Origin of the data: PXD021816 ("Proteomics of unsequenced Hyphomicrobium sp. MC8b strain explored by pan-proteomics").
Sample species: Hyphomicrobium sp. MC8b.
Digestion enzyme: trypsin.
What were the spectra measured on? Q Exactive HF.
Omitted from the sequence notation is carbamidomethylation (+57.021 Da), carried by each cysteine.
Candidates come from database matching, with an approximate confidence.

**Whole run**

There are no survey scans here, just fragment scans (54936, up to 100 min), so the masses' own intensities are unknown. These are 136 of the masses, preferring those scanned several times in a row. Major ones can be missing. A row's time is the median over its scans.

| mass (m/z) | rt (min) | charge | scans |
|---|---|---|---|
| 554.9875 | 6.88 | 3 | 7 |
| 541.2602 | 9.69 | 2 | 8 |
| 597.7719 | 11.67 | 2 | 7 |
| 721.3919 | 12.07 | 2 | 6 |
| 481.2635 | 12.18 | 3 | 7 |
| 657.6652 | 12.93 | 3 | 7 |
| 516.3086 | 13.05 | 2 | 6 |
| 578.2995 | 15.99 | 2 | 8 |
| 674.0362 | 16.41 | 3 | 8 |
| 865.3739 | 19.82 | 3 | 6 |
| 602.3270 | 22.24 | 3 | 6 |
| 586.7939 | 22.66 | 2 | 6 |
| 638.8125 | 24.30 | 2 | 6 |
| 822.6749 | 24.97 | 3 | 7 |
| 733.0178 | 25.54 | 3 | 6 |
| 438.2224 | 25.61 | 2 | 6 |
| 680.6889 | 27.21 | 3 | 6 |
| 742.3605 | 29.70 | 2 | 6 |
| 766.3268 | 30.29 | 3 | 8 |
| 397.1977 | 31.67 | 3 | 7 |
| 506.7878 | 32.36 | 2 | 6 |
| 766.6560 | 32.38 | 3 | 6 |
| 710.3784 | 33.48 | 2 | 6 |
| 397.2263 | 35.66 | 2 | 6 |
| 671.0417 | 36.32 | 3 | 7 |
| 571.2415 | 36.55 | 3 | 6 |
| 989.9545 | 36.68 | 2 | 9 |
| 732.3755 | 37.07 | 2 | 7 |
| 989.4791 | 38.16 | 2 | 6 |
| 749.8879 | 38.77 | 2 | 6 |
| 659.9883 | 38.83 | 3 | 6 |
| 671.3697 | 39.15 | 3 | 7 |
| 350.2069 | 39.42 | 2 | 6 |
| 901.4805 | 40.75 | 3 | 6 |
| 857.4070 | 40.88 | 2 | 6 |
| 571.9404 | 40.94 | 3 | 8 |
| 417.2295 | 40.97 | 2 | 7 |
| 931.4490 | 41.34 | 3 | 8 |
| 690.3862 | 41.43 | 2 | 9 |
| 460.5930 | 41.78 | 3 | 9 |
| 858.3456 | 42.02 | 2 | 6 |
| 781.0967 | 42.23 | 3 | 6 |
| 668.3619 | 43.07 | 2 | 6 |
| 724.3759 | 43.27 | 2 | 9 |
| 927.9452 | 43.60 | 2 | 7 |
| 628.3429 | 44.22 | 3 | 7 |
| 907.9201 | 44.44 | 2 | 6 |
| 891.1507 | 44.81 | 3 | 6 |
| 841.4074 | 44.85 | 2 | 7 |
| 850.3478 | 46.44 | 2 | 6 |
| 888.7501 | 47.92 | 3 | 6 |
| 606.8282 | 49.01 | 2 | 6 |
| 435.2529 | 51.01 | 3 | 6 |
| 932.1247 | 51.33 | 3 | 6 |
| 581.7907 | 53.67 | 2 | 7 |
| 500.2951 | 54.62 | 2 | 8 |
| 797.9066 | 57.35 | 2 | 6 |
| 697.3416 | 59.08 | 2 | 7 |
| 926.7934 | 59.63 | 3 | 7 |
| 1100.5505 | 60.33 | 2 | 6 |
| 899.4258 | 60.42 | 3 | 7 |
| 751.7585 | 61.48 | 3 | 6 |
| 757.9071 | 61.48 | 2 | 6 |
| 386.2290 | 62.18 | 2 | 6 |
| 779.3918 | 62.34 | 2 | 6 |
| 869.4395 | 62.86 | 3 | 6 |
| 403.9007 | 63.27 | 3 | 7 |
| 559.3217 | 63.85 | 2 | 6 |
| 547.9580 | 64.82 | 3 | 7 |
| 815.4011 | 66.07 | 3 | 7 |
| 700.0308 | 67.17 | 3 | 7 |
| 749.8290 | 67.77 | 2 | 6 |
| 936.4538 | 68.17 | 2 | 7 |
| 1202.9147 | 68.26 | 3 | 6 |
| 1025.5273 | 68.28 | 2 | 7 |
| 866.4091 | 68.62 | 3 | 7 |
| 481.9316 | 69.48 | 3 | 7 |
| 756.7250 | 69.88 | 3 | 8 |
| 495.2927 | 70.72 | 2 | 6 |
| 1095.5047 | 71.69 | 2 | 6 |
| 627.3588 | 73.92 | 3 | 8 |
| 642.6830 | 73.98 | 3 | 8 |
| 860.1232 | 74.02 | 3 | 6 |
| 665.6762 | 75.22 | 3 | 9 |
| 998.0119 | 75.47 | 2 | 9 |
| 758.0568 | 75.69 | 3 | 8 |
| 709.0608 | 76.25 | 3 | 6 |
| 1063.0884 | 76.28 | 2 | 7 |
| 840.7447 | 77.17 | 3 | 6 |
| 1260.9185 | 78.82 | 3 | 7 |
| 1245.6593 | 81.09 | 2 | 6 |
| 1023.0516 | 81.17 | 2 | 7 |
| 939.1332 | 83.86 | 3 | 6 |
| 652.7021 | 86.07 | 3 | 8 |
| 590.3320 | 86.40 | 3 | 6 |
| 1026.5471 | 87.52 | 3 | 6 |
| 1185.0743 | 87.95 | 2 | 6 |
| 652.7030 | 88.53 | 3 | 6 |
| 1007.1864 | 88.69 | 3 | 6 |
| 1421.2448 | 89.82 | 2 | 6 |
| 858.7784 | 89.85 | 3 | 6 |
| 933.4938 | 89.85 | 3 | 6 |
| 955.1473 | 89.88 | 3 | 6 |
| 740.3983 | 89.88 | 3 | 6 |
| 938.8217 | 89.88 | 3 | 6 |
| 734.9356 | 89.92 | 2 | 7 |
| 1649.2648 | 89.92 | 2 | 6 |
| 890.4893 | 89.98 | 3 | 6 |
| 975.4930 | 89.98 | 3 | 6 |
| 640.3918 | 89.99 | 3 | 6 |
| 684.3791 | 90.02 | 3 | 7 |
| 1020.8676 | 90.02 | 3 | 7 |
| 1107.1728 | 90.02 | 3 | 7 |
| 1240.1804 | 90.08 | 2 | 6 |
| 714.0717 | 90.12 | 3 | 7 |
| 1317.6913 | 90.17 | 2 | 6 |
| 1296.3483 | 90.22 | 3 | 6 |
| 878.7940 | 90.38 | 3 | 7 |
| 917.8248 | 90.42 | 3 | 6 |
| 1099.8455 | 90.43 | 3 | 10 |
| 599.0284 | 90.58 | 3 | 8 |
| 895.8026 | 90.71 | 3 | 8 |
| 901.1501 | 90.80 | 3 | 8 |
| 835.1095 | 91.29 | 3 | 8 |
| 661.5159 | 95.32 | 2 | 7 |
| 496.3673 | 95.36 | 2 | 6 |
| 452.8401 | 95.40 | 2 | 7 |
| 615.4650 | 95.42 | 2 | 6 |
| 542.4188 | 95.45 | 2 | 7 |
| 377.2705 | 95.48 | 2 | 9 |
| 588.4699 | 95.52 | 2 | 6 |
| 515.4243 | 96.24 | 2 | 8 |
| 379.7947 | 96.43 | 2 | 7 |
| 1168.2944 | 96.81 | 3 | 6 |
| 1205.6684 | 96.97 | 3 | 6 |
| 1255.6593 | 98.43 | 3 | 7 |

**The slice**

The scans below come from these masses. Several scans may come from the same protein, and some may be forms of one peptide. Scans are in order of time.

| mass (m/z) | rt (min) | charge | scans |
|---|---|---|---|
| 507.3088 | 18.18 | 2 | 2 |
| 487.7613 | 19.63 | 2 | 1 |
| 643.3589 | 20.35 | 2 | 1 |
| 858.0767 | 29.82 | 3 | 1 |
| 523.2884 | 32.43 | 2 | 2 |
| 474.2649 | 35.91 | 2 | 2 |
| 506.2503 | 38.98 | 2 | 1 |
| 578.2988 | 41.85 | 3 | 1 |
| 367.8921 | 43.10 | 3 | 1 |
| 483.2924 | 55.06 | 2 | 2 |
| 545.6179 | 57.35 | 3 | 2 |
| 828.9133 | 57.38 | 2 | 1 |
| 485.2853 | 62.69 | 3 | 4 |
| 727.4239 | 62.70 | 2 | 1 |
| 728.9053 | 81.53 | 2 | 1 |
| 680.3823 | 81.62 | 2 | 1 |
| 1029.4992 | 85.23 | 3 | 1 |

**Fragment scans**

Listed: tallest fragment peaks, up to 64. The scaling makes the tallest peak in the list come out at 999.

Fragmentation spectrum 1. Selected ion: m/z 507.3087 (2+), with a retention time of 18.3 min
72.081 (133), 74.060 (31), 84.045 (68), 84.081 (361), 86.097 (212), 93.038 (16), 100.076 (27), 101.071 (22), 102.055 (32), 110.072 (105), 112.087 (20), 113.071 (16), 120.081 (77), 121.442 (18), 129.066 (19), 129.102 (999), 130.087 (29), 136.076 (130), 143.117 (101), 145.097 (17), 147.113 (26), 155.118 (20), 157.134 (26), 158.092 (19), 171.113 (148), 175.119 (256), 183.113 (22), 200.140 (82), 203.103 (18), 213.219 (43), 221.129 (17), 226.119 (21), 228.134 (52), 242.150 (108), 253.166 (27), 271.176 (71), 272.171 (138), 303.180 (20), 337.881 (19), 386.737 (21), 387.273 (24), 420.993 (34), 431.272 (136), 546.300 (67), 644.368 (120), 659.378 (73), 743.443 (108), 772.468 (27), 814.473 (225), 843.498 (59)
Proposed peptides:
  AKAVGAEVLR (0.85)
Protein: Signal recognition particle protein (ffh, A0A1I7NSS1, Hyphomicrobium facile)
Peaks accounted for: 72.08 imm V, 84.05 imm E-18, 84.08 imm K-17, 86.10 imm L/I, 102.06 imm E, 112.09 imm R-17, 158.09 y1-17, 175.12 y1, 183.11 b2-17, 200.14 b2, 228.13 internal AVG, 253.17 b3-18, 271.18 b3, 387.27 y3, 644.37 y6, 743.44 y7, 814.47 y8

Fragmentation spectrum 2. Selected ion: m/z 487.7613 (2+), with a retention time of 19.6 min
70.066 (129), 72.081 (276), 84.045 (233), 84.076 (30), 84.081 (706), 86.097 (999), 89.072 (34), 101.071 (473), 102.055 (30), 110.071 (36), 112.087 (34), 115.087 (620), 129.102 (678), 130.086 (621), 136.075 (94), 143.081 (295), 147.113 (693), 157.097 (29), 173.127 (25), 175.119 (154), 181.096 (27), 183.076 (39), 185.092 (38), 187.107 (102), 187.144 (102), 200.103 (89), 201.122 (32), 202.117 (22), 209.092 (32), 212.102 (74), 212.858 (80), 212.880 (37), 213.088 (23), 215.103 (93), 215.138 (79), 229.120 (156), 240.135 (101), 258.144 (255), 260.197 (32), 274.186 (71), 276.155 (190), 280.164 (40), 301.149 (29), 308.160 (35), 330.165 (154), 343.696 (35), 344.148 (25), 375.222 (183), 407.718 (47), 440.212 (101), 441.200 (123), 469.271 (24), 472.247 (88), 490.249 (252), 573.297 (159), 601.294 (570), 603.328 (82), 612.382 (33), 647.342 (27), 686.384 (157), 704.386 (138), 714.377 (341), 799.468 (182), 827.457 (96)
Proposed peptides:
  AAQTIDVEK (0.99)
Protein: Signal recognition particle protein (ffh, A0A1I7NSS1, Hyphomicrobium facile)
Peaks accounted for: 72.08 imm V, 84.05 imm E-18, 84.08 imm K-17, 86.10 imm L/I, 101.07 imm Q, 102.06 imm E, 115.09 a2, 129.10 y1-18, 130.09 y1-17, 143.08 b2, 147.11 y1, 187.11 internal DV-28, 187.14 internal TI-28, 200.10 internal AQ, 201.12 internal ID-28, 215.10 internal DV, 215.14 internal TI, 229.12 internal ID, 258.14 y2-18, 276.16 y2, 301.15 internal AQT, 330.17 internal TID, 375.22 y3, 407.72 y7-18^2+, 490.25 y4, 603.33 y5, 704.39 y6

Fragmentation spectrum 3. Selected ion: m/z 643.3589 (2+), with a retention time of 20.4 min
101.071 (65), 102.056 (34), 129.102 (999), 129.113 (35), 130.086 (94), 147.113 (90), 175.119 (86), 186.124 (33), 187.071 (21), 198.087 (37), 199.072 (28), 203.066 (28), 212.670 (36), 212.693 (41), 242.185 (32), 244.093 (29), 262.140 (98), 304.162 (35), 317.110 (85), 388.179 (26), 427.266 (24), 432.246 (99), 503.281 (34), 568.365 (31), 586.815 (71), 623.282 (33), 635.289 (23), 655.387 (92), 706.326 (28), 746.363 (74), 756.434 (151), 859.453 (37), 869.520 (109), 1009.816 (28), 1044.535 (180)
Proposed peptides:
  IKGQINEAGLDK (0.99)
Protein: Signal recognition particle protein (ffh, A0A1I7NSS1, Hyphomicrobium facile)
Peaks accounted for: 101.07 imm Q, 102.06 imm E, 129.10 y1-18, 130.09 y1-17, 147.11 y1, 242.19 b2, 262.14 y2, 427.27 b4, 432.25 y4, 503.28 y5, 586.82 y11^2+, 746.36 y7, 859.45 y8, 1044.54 y10

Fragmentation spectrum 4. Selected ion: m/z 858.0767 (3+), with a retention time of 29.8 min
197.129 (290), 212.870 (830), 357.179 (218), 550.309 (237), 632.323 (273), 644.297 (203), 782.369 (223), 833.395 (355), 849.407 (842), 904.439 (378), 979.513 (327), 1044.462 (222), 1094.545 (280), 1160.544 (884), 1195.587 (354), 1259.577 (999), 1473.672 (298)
Proposed peptides: unidentified

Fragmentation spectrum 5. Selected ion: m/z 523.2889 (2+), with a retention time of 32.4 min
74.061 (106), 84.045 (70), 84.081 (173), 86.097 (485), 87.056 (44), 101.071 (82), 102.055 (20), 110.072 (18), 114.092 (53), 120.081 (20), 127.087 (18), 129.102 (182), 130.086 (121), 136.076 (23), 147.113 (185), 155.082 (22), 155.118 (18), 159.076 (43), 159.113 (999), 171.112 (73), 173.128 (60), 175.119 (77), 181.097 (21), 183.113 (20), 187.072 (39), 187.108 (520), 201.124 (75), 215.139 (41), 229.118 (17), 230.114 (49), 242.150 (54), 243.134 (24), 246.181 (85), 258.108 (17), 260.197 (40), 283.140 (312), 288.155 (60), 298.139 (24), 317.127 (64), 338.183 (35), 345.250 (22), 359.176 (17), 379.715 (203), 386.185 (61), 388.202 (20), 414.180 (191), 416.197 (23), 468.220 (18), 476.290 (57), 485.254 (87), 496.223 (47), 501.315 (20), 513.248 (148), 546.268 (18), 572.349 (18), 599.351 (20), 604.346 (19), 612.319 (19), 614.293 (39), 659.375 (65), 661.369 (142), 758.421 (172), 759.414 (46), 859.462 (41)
Proposed peptides:
  SVTPGQMVVK (0.99)
Protein: Signal recognition particle protein (ffh, A0A1I7NSS1, Hyphomicrobium facile)
Peaks accounted for: 74.06 imm T, 84.05 imm Q-17, 84.08 imm K-17, 101.07 imm Q, 127.09 internal PG-28, 129.10 y1-18, 130.09 y1-17, 147.11 y1, 155.08 internal PG, 159.11 a2, 173.13 internal VT-28, 183.11 internal VT-18, 187.11 b2, 201.12 internal VT, 246.18 y2, 283.14 internal PGQ, 288.16 b3, 317.13 internal GQM, 345.25 y3, 359.18 internal QMV, 379.72 y7^2+, 414.18 internal PGQM, 416.20 internal GQMV, 476.29 y4, 513.25 internal PGQMV, 604.35 y5, 612.32 internal PGQMVV, 661.37 y6, 758.42 y7, 859.46 y8

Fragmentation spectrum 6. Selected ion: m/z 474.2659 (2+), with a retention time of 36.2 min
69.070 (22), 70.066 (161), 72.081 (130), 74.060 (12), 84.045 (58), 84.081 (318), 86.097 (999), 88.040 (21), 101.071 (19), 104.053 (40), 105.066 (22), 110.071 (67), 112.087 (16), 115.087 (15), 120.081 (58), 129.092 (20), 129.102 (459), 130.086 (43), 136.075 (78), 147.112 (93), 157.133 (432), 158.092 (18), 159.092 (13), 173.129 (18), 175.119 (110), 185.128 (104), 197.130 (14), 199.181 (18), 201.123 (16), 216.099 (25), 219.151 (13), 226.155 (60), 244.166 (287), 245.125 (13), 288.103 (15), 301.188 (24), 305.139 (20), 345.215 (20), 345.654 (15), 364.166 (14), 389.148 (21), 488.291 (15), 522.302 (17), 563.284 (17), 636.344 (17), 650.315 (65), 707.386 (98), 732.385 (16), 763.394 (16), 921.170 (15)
Proposed peptides:
  AIISSMTPK (0.90)
Protein: Signal recognition particle protein (ffh, A0A1I7NSS1, Hyphomicrobium facile)
Peaks accounted for: 70.07 imm P, 74.06 imm T, 84.08 imm K-17, 86.10 imm L/I, 104.05 imm M, 129.10 y1-18, 130.09 y1-17, 147.11 y1, 157.13 a2, 173.13 internal IS-28, 185.13 b2, 201.12 internal IS, 226.16 y2-18, 244.17 y2, 345.22 y3, 563.28 y5, 650.32 y6, 763.39 y7

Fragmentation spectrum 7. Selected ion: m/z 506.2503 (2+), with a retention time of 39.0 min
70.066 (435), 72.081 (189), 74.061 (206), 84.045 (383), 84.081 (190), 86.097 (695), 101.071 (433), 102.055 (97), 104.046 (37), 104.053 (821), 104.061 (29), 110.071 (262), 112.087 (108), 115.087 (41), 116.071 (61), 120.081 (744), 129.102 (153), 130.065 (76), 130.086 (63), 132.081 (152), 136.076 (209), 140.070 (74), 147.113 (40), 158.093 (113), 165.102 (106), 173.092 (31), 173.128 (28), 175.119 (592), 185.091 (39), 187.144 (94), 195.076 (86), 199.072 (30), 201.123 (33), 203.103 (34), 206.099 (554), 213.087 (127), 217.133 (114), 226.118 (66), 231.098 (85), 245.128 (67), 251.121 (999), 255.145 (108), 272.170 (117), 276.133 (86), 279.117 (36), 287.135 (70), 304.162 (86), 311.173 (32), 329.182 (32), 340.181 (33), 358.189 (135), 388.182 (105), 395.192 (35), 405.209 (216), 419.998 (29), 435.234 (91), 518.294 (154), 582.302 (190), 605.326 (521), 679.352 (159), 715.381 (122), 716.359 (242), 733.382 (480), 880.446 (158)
Proposed peptides:
  MFQSLTER (0.99)
Protein: Signal recognition particle protein (ffh, A0A1I7NSS1, Hyphomicrobium facile)
Peaks accounted for: 74.06 imm T, 84.05 imm E-18, 86.10 imm L/I, 101.07 imm Q, 102.06 imm E, 104.05 imm M, 112.09 imm R-17, 120.08 imm F, 158.09 y1-17, 173.13 internal SL-28, 175.12 y1, 201.12 internal SL, 203.10 internal TE-28, 213.09 internal TE-18, 231.10 internal TE, 251.12 a2, 276.13 internal FQ, 279.12 b2, 287.14 y2-17, 304.16 y2, 311.17 internal QSL-18, 329.18 internal QSL, 358.19 y6-18^2+, 388.18 y3-17, 405.21 y3, 518.29 y4, 605.33 y5, 715.38 y6-18, 716.36 y6-17, 733.38 y6, 880.45 y7

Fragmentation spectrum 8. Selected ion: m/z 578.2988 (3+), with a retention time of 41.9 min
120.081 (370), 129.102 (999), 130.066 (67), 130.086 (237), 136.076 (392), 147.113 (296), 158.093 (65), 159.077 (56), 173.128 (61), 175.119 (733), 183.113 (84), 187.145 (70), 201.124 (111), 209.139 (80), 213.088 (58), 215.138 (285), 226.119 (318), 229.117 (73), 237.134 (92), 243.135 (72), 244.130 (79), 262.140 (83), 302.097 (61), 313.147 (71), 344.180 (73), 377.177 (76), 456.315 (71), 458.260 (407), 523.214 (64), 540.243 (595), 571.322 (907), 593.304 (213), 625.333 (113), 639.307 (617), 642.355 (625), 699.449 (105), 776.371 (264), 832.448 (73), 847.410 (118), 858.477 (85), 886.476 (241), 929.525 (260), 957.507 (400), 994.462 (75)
Proposed peptides: none found

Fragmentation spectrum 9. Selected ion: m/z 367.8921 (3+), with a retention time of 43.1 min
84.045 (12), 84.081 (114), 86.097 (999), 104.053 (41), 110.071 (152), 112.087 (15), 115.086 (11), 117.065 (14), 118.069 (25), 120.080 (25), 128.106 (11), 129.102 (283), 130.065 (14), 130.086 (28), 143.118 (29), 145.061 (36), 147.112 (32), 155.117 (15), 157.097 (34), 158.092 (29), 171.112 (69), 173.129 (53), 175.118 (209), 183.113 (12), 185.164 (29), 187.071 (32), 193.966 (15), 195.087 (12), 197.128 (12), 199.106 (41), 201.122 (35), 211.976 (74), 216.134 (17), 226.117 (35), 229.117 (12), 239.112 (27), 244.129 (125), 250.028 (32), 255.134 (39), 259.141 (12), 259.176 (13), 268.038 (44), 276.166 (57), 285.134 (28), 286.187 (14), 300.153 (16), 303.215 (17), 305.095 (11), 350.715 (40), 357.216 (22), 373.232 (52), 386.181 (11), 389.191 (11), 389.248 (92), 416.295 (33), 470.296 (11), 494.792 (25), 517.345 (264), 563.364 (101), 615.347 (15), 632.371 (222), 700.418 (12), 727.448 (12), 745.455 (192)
Proposed peptides:
  LSGVLDKLTR (0.99)
Protein: Signal recognition particle protein (ffh, A0A1I7NSS1, Hyphomicrobium facile)
Peaks accounted for: 84.08 imm K-17, 86.10 imm L/I, 112.09 imm R-17, 117.07 internal SG-28, 129.10 internal GV-28, 145.06 internal SG, 157.10 internal GV, 158.09 y1-17, 173.13 a2, 175.12 y1, 183.11 b2-18, 201.12 b2, 216.13 internal DK-28, 229.12 internal LD, 244.13 internal DK, 259.14 y2-17, 259.18 y4^2+, 276.17 y2, 357.22 b4, 373.23 y6^2+, 389.25 y3, 470.30 b5, 494.79 y9^2+, 517.35 y4, 615.35 y5-17, 632.37 y5, 727.45 y6-18, 745.46 y6

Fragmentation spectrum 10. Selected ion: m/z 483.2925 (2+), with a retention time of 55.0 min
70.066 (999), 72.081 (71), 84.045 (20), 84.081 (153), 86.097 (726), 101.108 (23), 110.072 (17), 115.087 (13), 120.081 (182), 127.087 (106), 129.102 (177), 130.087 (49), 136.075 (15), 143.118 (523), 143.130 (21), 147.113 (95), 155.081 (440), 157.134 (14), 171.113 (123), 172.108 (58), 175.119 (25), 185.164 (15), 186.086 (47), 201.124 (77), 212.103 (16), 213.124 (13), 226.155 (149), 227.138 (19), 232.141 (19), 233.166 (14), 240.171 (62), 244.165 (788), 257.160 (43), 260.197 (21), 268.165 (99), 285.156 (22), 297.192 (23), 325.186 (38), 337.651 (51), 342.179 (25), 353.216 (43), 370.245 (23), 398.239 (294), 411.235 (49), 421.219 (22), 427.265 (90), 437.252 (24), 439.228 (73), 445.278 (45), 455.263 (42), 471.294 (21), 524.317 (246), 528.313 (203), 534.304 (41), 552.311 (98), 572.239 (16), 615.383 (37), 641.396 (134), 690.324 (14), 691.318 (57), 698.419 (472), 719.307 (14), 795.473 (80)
Proposed peptides:
  GLPGLGGGLPK (0.99)
Protein: a variant or close relative of Signal recognition particle protein (ffh, A0A1I7NSS1, Hyphomicrobium facile)
Peaks accounted for: 70.07 imm P, 84.08 imm K-17, 86.10 imm L/I, 101.11 imm K, 127.09 internal PG-28, 129.10 y1-18, 130.09 y1-17, 143.12 a2, 147.11 y1, 155.08 internal PG, 171.11 b2, 226.16 y2-18, 227.14 y2-17, 240.17 a3, 244.17 y2, 268.17 b3, 285.16 internal GLGG, 297.19 a4, 325.19 b4, 398.24 y9^2+, 439.23 internal PGLGGG, 471.29 y5, 524.32 a7, 528.31 y6, 534.30 b7-18, 552.31 b7, 641.40 y7, 698.42 y8, 795.47 y9

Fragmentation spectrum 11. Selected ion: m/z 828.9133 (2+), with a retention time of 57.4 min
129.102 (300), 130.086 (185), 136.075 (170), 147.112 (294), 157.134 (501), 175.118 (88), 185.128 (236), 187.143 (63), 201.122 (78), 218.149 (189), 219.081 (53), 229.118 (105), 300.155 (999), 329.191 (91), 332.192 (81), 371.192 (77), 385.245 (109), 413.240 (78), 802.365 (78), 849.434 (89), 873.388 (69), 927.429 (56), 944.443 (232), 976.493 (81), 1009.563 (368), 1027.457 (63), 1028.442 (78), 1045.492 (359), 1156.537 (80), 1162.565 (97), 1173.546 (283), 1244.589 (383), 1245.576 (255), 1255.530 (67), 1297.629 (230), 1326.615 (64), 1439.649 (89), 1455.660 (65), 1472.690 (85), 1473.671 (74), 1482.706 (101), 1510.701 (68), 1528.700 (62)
Proposed peptides:
  ALDLAQTAAVEGYNAK, carrying a sodium ion in place of a proton (+21.982 Da) at an undetermined site (0.90)
Peaks accounted for: 129.10 y1-18, 130.09 y1-17, 136.08 imm Y, 147.11 y1, 157.13 a2, 185.13 b2, 201.12 y2-17, 218.15 y2, 229.12 internal LD, 300.16 b3, 332.19 y3, 385.25 a4, 413.24 b4, 802.37 y7, 944.44 y9, 1045.49 y10, 1162.57 b12, 1173.55 y11, 1244.59 y12, 1455.66 y14-17, 1472.69 y14, 1482.71 a15, 1510.70 b15

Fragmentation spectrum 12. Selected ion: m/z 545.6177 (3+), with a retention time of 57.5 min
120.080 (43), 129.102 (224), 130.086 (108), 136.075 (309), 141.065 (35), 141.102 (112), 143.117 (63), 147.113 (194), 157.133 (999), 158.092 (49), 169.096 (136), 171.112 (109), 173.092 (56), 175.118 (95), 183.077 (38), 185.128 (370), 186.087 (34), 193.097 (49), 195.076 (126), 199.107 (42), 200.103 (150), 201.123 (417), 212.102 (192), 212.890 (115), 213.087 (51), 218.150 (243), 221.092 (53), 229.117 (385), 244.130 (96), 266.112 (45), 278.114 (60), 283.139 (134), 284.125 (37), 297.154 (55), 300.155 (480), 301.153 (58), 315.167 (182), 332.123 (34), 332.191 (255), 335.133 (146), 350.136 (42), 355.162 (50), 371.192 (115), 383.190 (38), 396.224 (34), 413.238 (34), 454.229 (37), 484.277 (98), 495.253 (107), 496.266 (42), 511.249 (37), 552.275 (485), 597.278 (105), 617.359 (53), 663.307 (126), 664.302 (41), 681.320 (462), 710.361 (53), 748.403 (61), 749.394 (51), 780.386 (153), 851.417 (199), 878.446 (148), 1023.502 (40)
Relative to scan 11, this peptide measures about 21.98 Da lighter. Shared peaks include scan 11's b2, b3, b4, y1, y2 and y3. Moved by the same mass: that scan's y7 to 780.39, y10 to 1023.50.
Proposed peptides:
  ALDLAQTAAVEGYNAK (0.99)
Peaks accounted for: 129.10 y1-18, 130.09 y1-17, 136.08 imm Y, 143.12 internal AV-28, 147.11 y1, 157.13 a2, 158.09 internal NA-28, 171.11 internal AV, 173.09 internal TA, 185.13 b2, 186.09 internal NA, 193.10 internal GY-28, 200.10 internal AQ, 201.12 y2-17, 218.15 y2, 221.09 internal GY, 229.12 internal LD, 244.13 internal TAA, 278.11 internal YN, 300.16 b3, 315.17 y3-17, 332.12 internal EGY-18, 332.19 y3, 335.13 internal GYN, 350.14 internal EGY, 371.19 internal AAVE, 413.24 b4, 484.28 b5, 495.25 y4, 552.28 y5, 663.31 y6-18, 664.30 y6-17, 681.32 y6, 780.39 y7, 851.42 y8, 1023.50 y10

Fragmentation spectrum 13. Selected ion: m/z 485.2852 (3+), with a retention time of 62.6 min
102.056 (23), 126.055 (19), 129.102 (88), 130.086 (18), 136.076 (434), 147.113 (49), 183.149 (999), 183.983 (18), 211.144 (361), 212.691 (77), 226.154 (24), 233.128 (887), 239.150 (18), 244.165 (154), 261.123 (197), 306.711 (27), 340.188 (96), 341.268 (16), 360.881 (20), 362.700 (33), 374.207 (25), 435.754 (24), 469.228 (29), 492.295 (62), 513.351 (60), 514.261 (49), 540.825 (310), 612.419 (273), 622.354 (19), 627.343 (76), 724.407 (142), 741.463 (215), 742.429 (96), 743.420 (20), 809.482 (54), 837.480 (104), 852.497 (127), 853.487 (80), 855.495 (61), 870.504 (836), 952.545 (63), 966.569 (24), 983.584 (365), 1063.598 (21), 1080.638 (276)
Proposed peptides:
  LPYPIEEVRLPK (0.99)
Peaks accounted for: 102.06 imm E, 129.10 y1-18, 130.09 y1-17, 136.08 imm Y, 147.11 y1, 183.15 a2, 211.14 b2, 226.15 y2-18, 233.13 internal PY-28, 244.17 y2, 261.12 internal PY, 306.71 y5^2+, 340.19 internal PIE, 374.21 b3, 435.75 y7^2+, 469.23 internal PIEE, 492.30 y8^2+, 513.35 y4, 514.26 internal EEVR, 540.83 y9^2+, 612.42 y5, 622.35 y10^2+, 741.46 y6, 852.50 y7-18, 870.50 y7, 966.57 y8-17, 983.58 y8, 1080.64 y9

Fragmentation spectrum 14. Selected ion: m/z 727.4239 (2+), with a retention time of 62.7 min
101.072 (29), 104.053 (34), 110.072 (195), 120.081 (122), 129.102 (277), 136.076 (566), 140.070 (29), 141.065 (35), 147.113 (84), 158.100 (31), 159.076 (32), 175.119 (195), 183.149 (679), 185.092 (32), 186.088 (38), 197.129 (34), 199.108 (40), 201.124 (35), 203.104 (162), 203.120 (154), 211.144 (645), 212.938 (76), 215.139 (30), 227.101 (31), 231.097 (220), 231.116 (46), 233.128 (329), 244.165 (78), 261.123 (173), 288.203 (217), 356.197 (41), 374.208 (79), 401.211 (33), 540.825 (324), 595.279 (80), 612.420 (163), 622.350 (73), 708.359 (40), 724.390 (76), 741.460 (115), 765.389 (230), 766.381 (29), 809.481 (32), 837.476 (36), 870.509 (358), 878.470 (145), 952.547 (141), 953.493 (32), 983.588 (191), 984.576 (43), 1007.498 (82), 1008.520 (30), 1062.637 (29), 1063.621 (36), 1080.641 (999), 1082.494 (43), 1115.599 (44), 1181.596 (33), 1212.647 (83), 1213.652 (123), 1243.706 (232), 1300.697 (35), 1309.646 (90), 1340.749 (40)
The same neutral mass as scan 13, at another charge and at about the same time. The peaks in common include that scan's y2, y5, y6, y7, y8, y9, y9^2+ and y10^2+.
Proposed peptides:
  LPYPIEEVRLPK (0.99)
Peaks accounted for: 129.10 y1-18, 136.08 imm Y, 147.11 y1, 183.15 a2, 211.14 b2, 233.13 internal PY-28, 244.17 y2, 261.12 internal PY, 356.20 b3-18, 374.21 b3, 540.83 y9^2+, 612.42 y5, 622.35 y10^2+, 741.46 y6, 870.51 y7, 983.59 y8, 1062.64 y9-18, 1063.62 y9-17, 1080.64 y9, 1243.71 y10, 1340.75 y11

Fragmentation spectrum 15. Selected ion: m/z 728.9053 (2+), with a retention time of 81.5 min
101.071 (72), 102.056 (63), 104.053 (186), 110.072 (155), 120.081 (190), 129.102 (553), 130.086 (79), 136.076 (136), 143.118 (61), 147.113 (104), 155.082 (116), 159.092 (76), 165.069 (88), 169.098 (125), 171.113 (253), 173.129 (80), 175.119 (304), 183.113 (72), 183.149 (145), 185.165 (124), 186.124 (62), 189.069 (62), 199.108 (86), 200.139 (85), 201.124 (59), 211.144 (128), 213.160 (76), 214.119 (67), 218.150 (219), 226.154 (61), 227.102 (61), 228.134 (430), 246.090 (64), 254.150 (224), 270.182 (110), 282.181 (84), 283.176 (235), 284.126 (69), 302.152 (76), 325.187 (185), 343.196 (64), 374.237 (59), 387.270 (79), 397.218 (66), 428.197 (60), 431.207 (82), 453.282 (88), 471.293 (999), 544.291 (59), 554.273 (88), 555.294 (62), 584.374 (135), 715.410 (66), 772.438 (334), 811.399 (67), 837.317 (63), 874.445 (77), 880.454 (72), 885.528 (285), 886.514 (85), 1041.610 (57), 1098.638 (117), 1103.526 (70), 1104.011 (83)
Proposed peptides:
  LGGMGGVLGMLPGVAK (0.99)
Protein: Signal recognition particle protein (ffh, A0A1I7NSS1, Hyphomicrobium facile)
Peaks accounted for: 104.05 imm M, 129.10 y1-18, 130.09 y1-17, 143.12 a2, 147.11 y1, 155.08 internal PG, 171.11 b2, 183.15 internal LP-28, 185.17 internal VL-28, 189.07 internal GM, 200.14 a3, 201.12 y2-17, 211.14 internal LP, 213.16 internal VL, 214.12 internal GGV, 218.15 y2, 228.13 b3, 246.09 internal GGM, 254.15 internal PGV, 270.18 internal GVL, 302.15 internal LGM, 325.19 internal PGVA, 374.24 y4, 471.29 y5, 554.27 b7-18, 584.37 y6, 715.41 y7, 772.44 y8, 885.53 y9, 1041.61 y11, 1098.64 y12

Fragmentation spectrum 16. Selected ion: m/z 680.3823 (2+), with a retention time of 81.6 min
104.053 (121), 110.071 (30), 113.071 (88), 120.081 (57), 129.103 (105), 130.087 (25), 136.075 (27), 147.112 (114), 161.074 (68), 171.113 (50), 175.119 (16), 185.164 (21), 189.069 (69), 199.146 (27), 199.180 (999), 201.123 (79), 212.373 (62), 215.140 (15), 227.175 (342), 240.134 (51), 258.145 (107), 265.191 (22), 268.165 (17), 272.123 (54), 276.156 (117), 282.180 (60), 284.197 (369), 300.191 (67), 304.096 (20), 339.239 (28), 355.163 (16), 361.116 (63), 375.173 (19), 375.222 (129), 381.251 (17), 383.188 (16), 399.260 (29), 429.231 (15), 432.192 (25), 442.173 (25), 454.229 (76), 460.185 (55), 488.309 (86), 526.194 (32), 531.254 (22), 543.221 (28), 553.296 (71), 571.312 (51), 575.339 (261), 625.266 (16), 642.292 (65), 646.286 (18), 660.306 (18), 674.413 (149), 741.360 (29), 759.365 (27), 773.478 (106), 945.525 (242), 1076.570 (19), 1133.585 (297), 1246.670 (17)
Proposed peptides:
  ILGMGDVVSLVEK (0.99)
Protein: Signal recognition particle protein (ffh, A0A1I7NSS1, Hyphomicrobium facile)
Peaks accounted for: 104.05 imm M, 129.10 y1-18, 130.09 y1-17, 147.11 y1, 161.07 internal GM-28, 171.11 internal LG, 189.07 internal GM, 199.15 internal VV, 199.18 a2, 201.12 internal SL, 227.18 b2, 258.15 y2-18, 272.12 internal GDV, 276.16 y2, 282.18 internal VSL-18, 284.20 b3, 300.19 internal VSL, 304.10 internal MGD, 361.12 internal GMGD, 375.22 y3, 399.26 internal VVSL, 429.23 internal SLVE, 488.31 y4, 575.34 y5, 674.41 y6, 773.48 y7, 945.53 y9, 1076.57 y10, 1133.59 y11, 1246.67 y12

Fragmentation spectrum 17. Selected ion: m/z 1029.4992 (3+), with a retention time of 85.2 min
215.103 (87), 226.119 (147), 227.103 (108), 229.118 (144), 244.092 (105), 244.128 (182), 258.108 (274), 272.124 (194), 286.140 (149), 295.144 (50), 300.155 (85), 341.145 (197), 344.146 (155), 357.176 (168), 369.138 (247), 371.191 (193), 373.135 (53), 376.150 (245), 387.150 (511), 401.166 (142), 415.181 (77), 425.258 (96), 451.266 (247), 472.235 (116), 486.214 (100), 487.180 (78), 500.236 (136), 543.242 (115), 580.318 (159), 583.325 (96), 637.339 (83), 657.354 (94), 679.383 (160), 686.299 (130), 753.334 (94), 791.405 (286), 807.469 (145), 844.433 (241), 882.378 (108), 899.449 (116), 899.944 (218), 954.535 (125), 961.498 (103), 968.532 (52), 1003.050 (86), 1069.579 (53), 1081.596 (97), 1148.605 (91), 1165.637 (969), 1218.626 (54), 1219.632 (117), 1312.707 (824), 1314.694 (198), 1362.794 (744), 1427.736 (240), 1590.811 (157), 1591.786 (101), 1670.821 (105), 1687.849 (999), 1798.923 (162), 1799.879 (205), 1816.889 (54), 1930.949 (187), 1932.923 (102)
Proposed peptides: no confident match

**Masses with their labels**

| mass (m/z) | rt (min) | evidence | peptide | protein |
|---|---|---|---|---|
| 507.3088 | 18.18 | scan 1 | AKAVGAEVLR | ffh |
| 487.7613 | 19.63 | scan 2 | AAQTIDVEK | ffh |
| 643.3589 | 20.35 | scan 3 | IKGQINEAGLDK | ffh |
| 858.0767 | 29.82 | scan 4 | unknown | - |
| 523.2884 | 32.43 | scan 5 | SVTPGQMVVK | ffh |
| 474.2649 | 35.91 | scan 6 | AIISSMTPK | ffh |
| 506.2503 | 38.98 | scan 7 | MFQSLTER | ffh |
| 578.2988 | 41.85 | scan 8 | unknown | - |
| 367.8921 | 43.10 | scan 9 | LSGVLDKLTR | ffh |
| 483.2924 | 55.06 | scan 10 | GLPGLGGGLPK | a variant or close relative of ffh |
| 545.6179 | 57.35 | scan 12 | ALDLAQTAAVEGYNAK | - |
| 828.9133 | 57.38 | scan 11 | ALDLAQTAAVEGYNAK, carrying a sodium ion in place of a proton (+21.982 Da) at an undetermined site | - |
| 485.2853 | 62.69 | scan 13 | LPYPIEEVRLPK | - |
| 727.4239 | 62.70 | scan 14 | LPYPIEEVRLPK | - |
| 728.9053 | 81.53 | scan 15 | LGGMGGVLGMLPGVAK | ffh |
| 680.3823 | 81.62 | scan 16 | ILGMGDVVSLVEK | ffh |
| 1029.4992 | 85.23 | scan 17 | unknown | - |

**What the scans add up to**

- Scans 1, 2, 3, 5, 6, 7, 9, 10, 15 and 16: 10 peptides of Signal recognition particle protein (ffh, A0A1I7NSS1, Hyphomicrobium facile) or of its close relatives.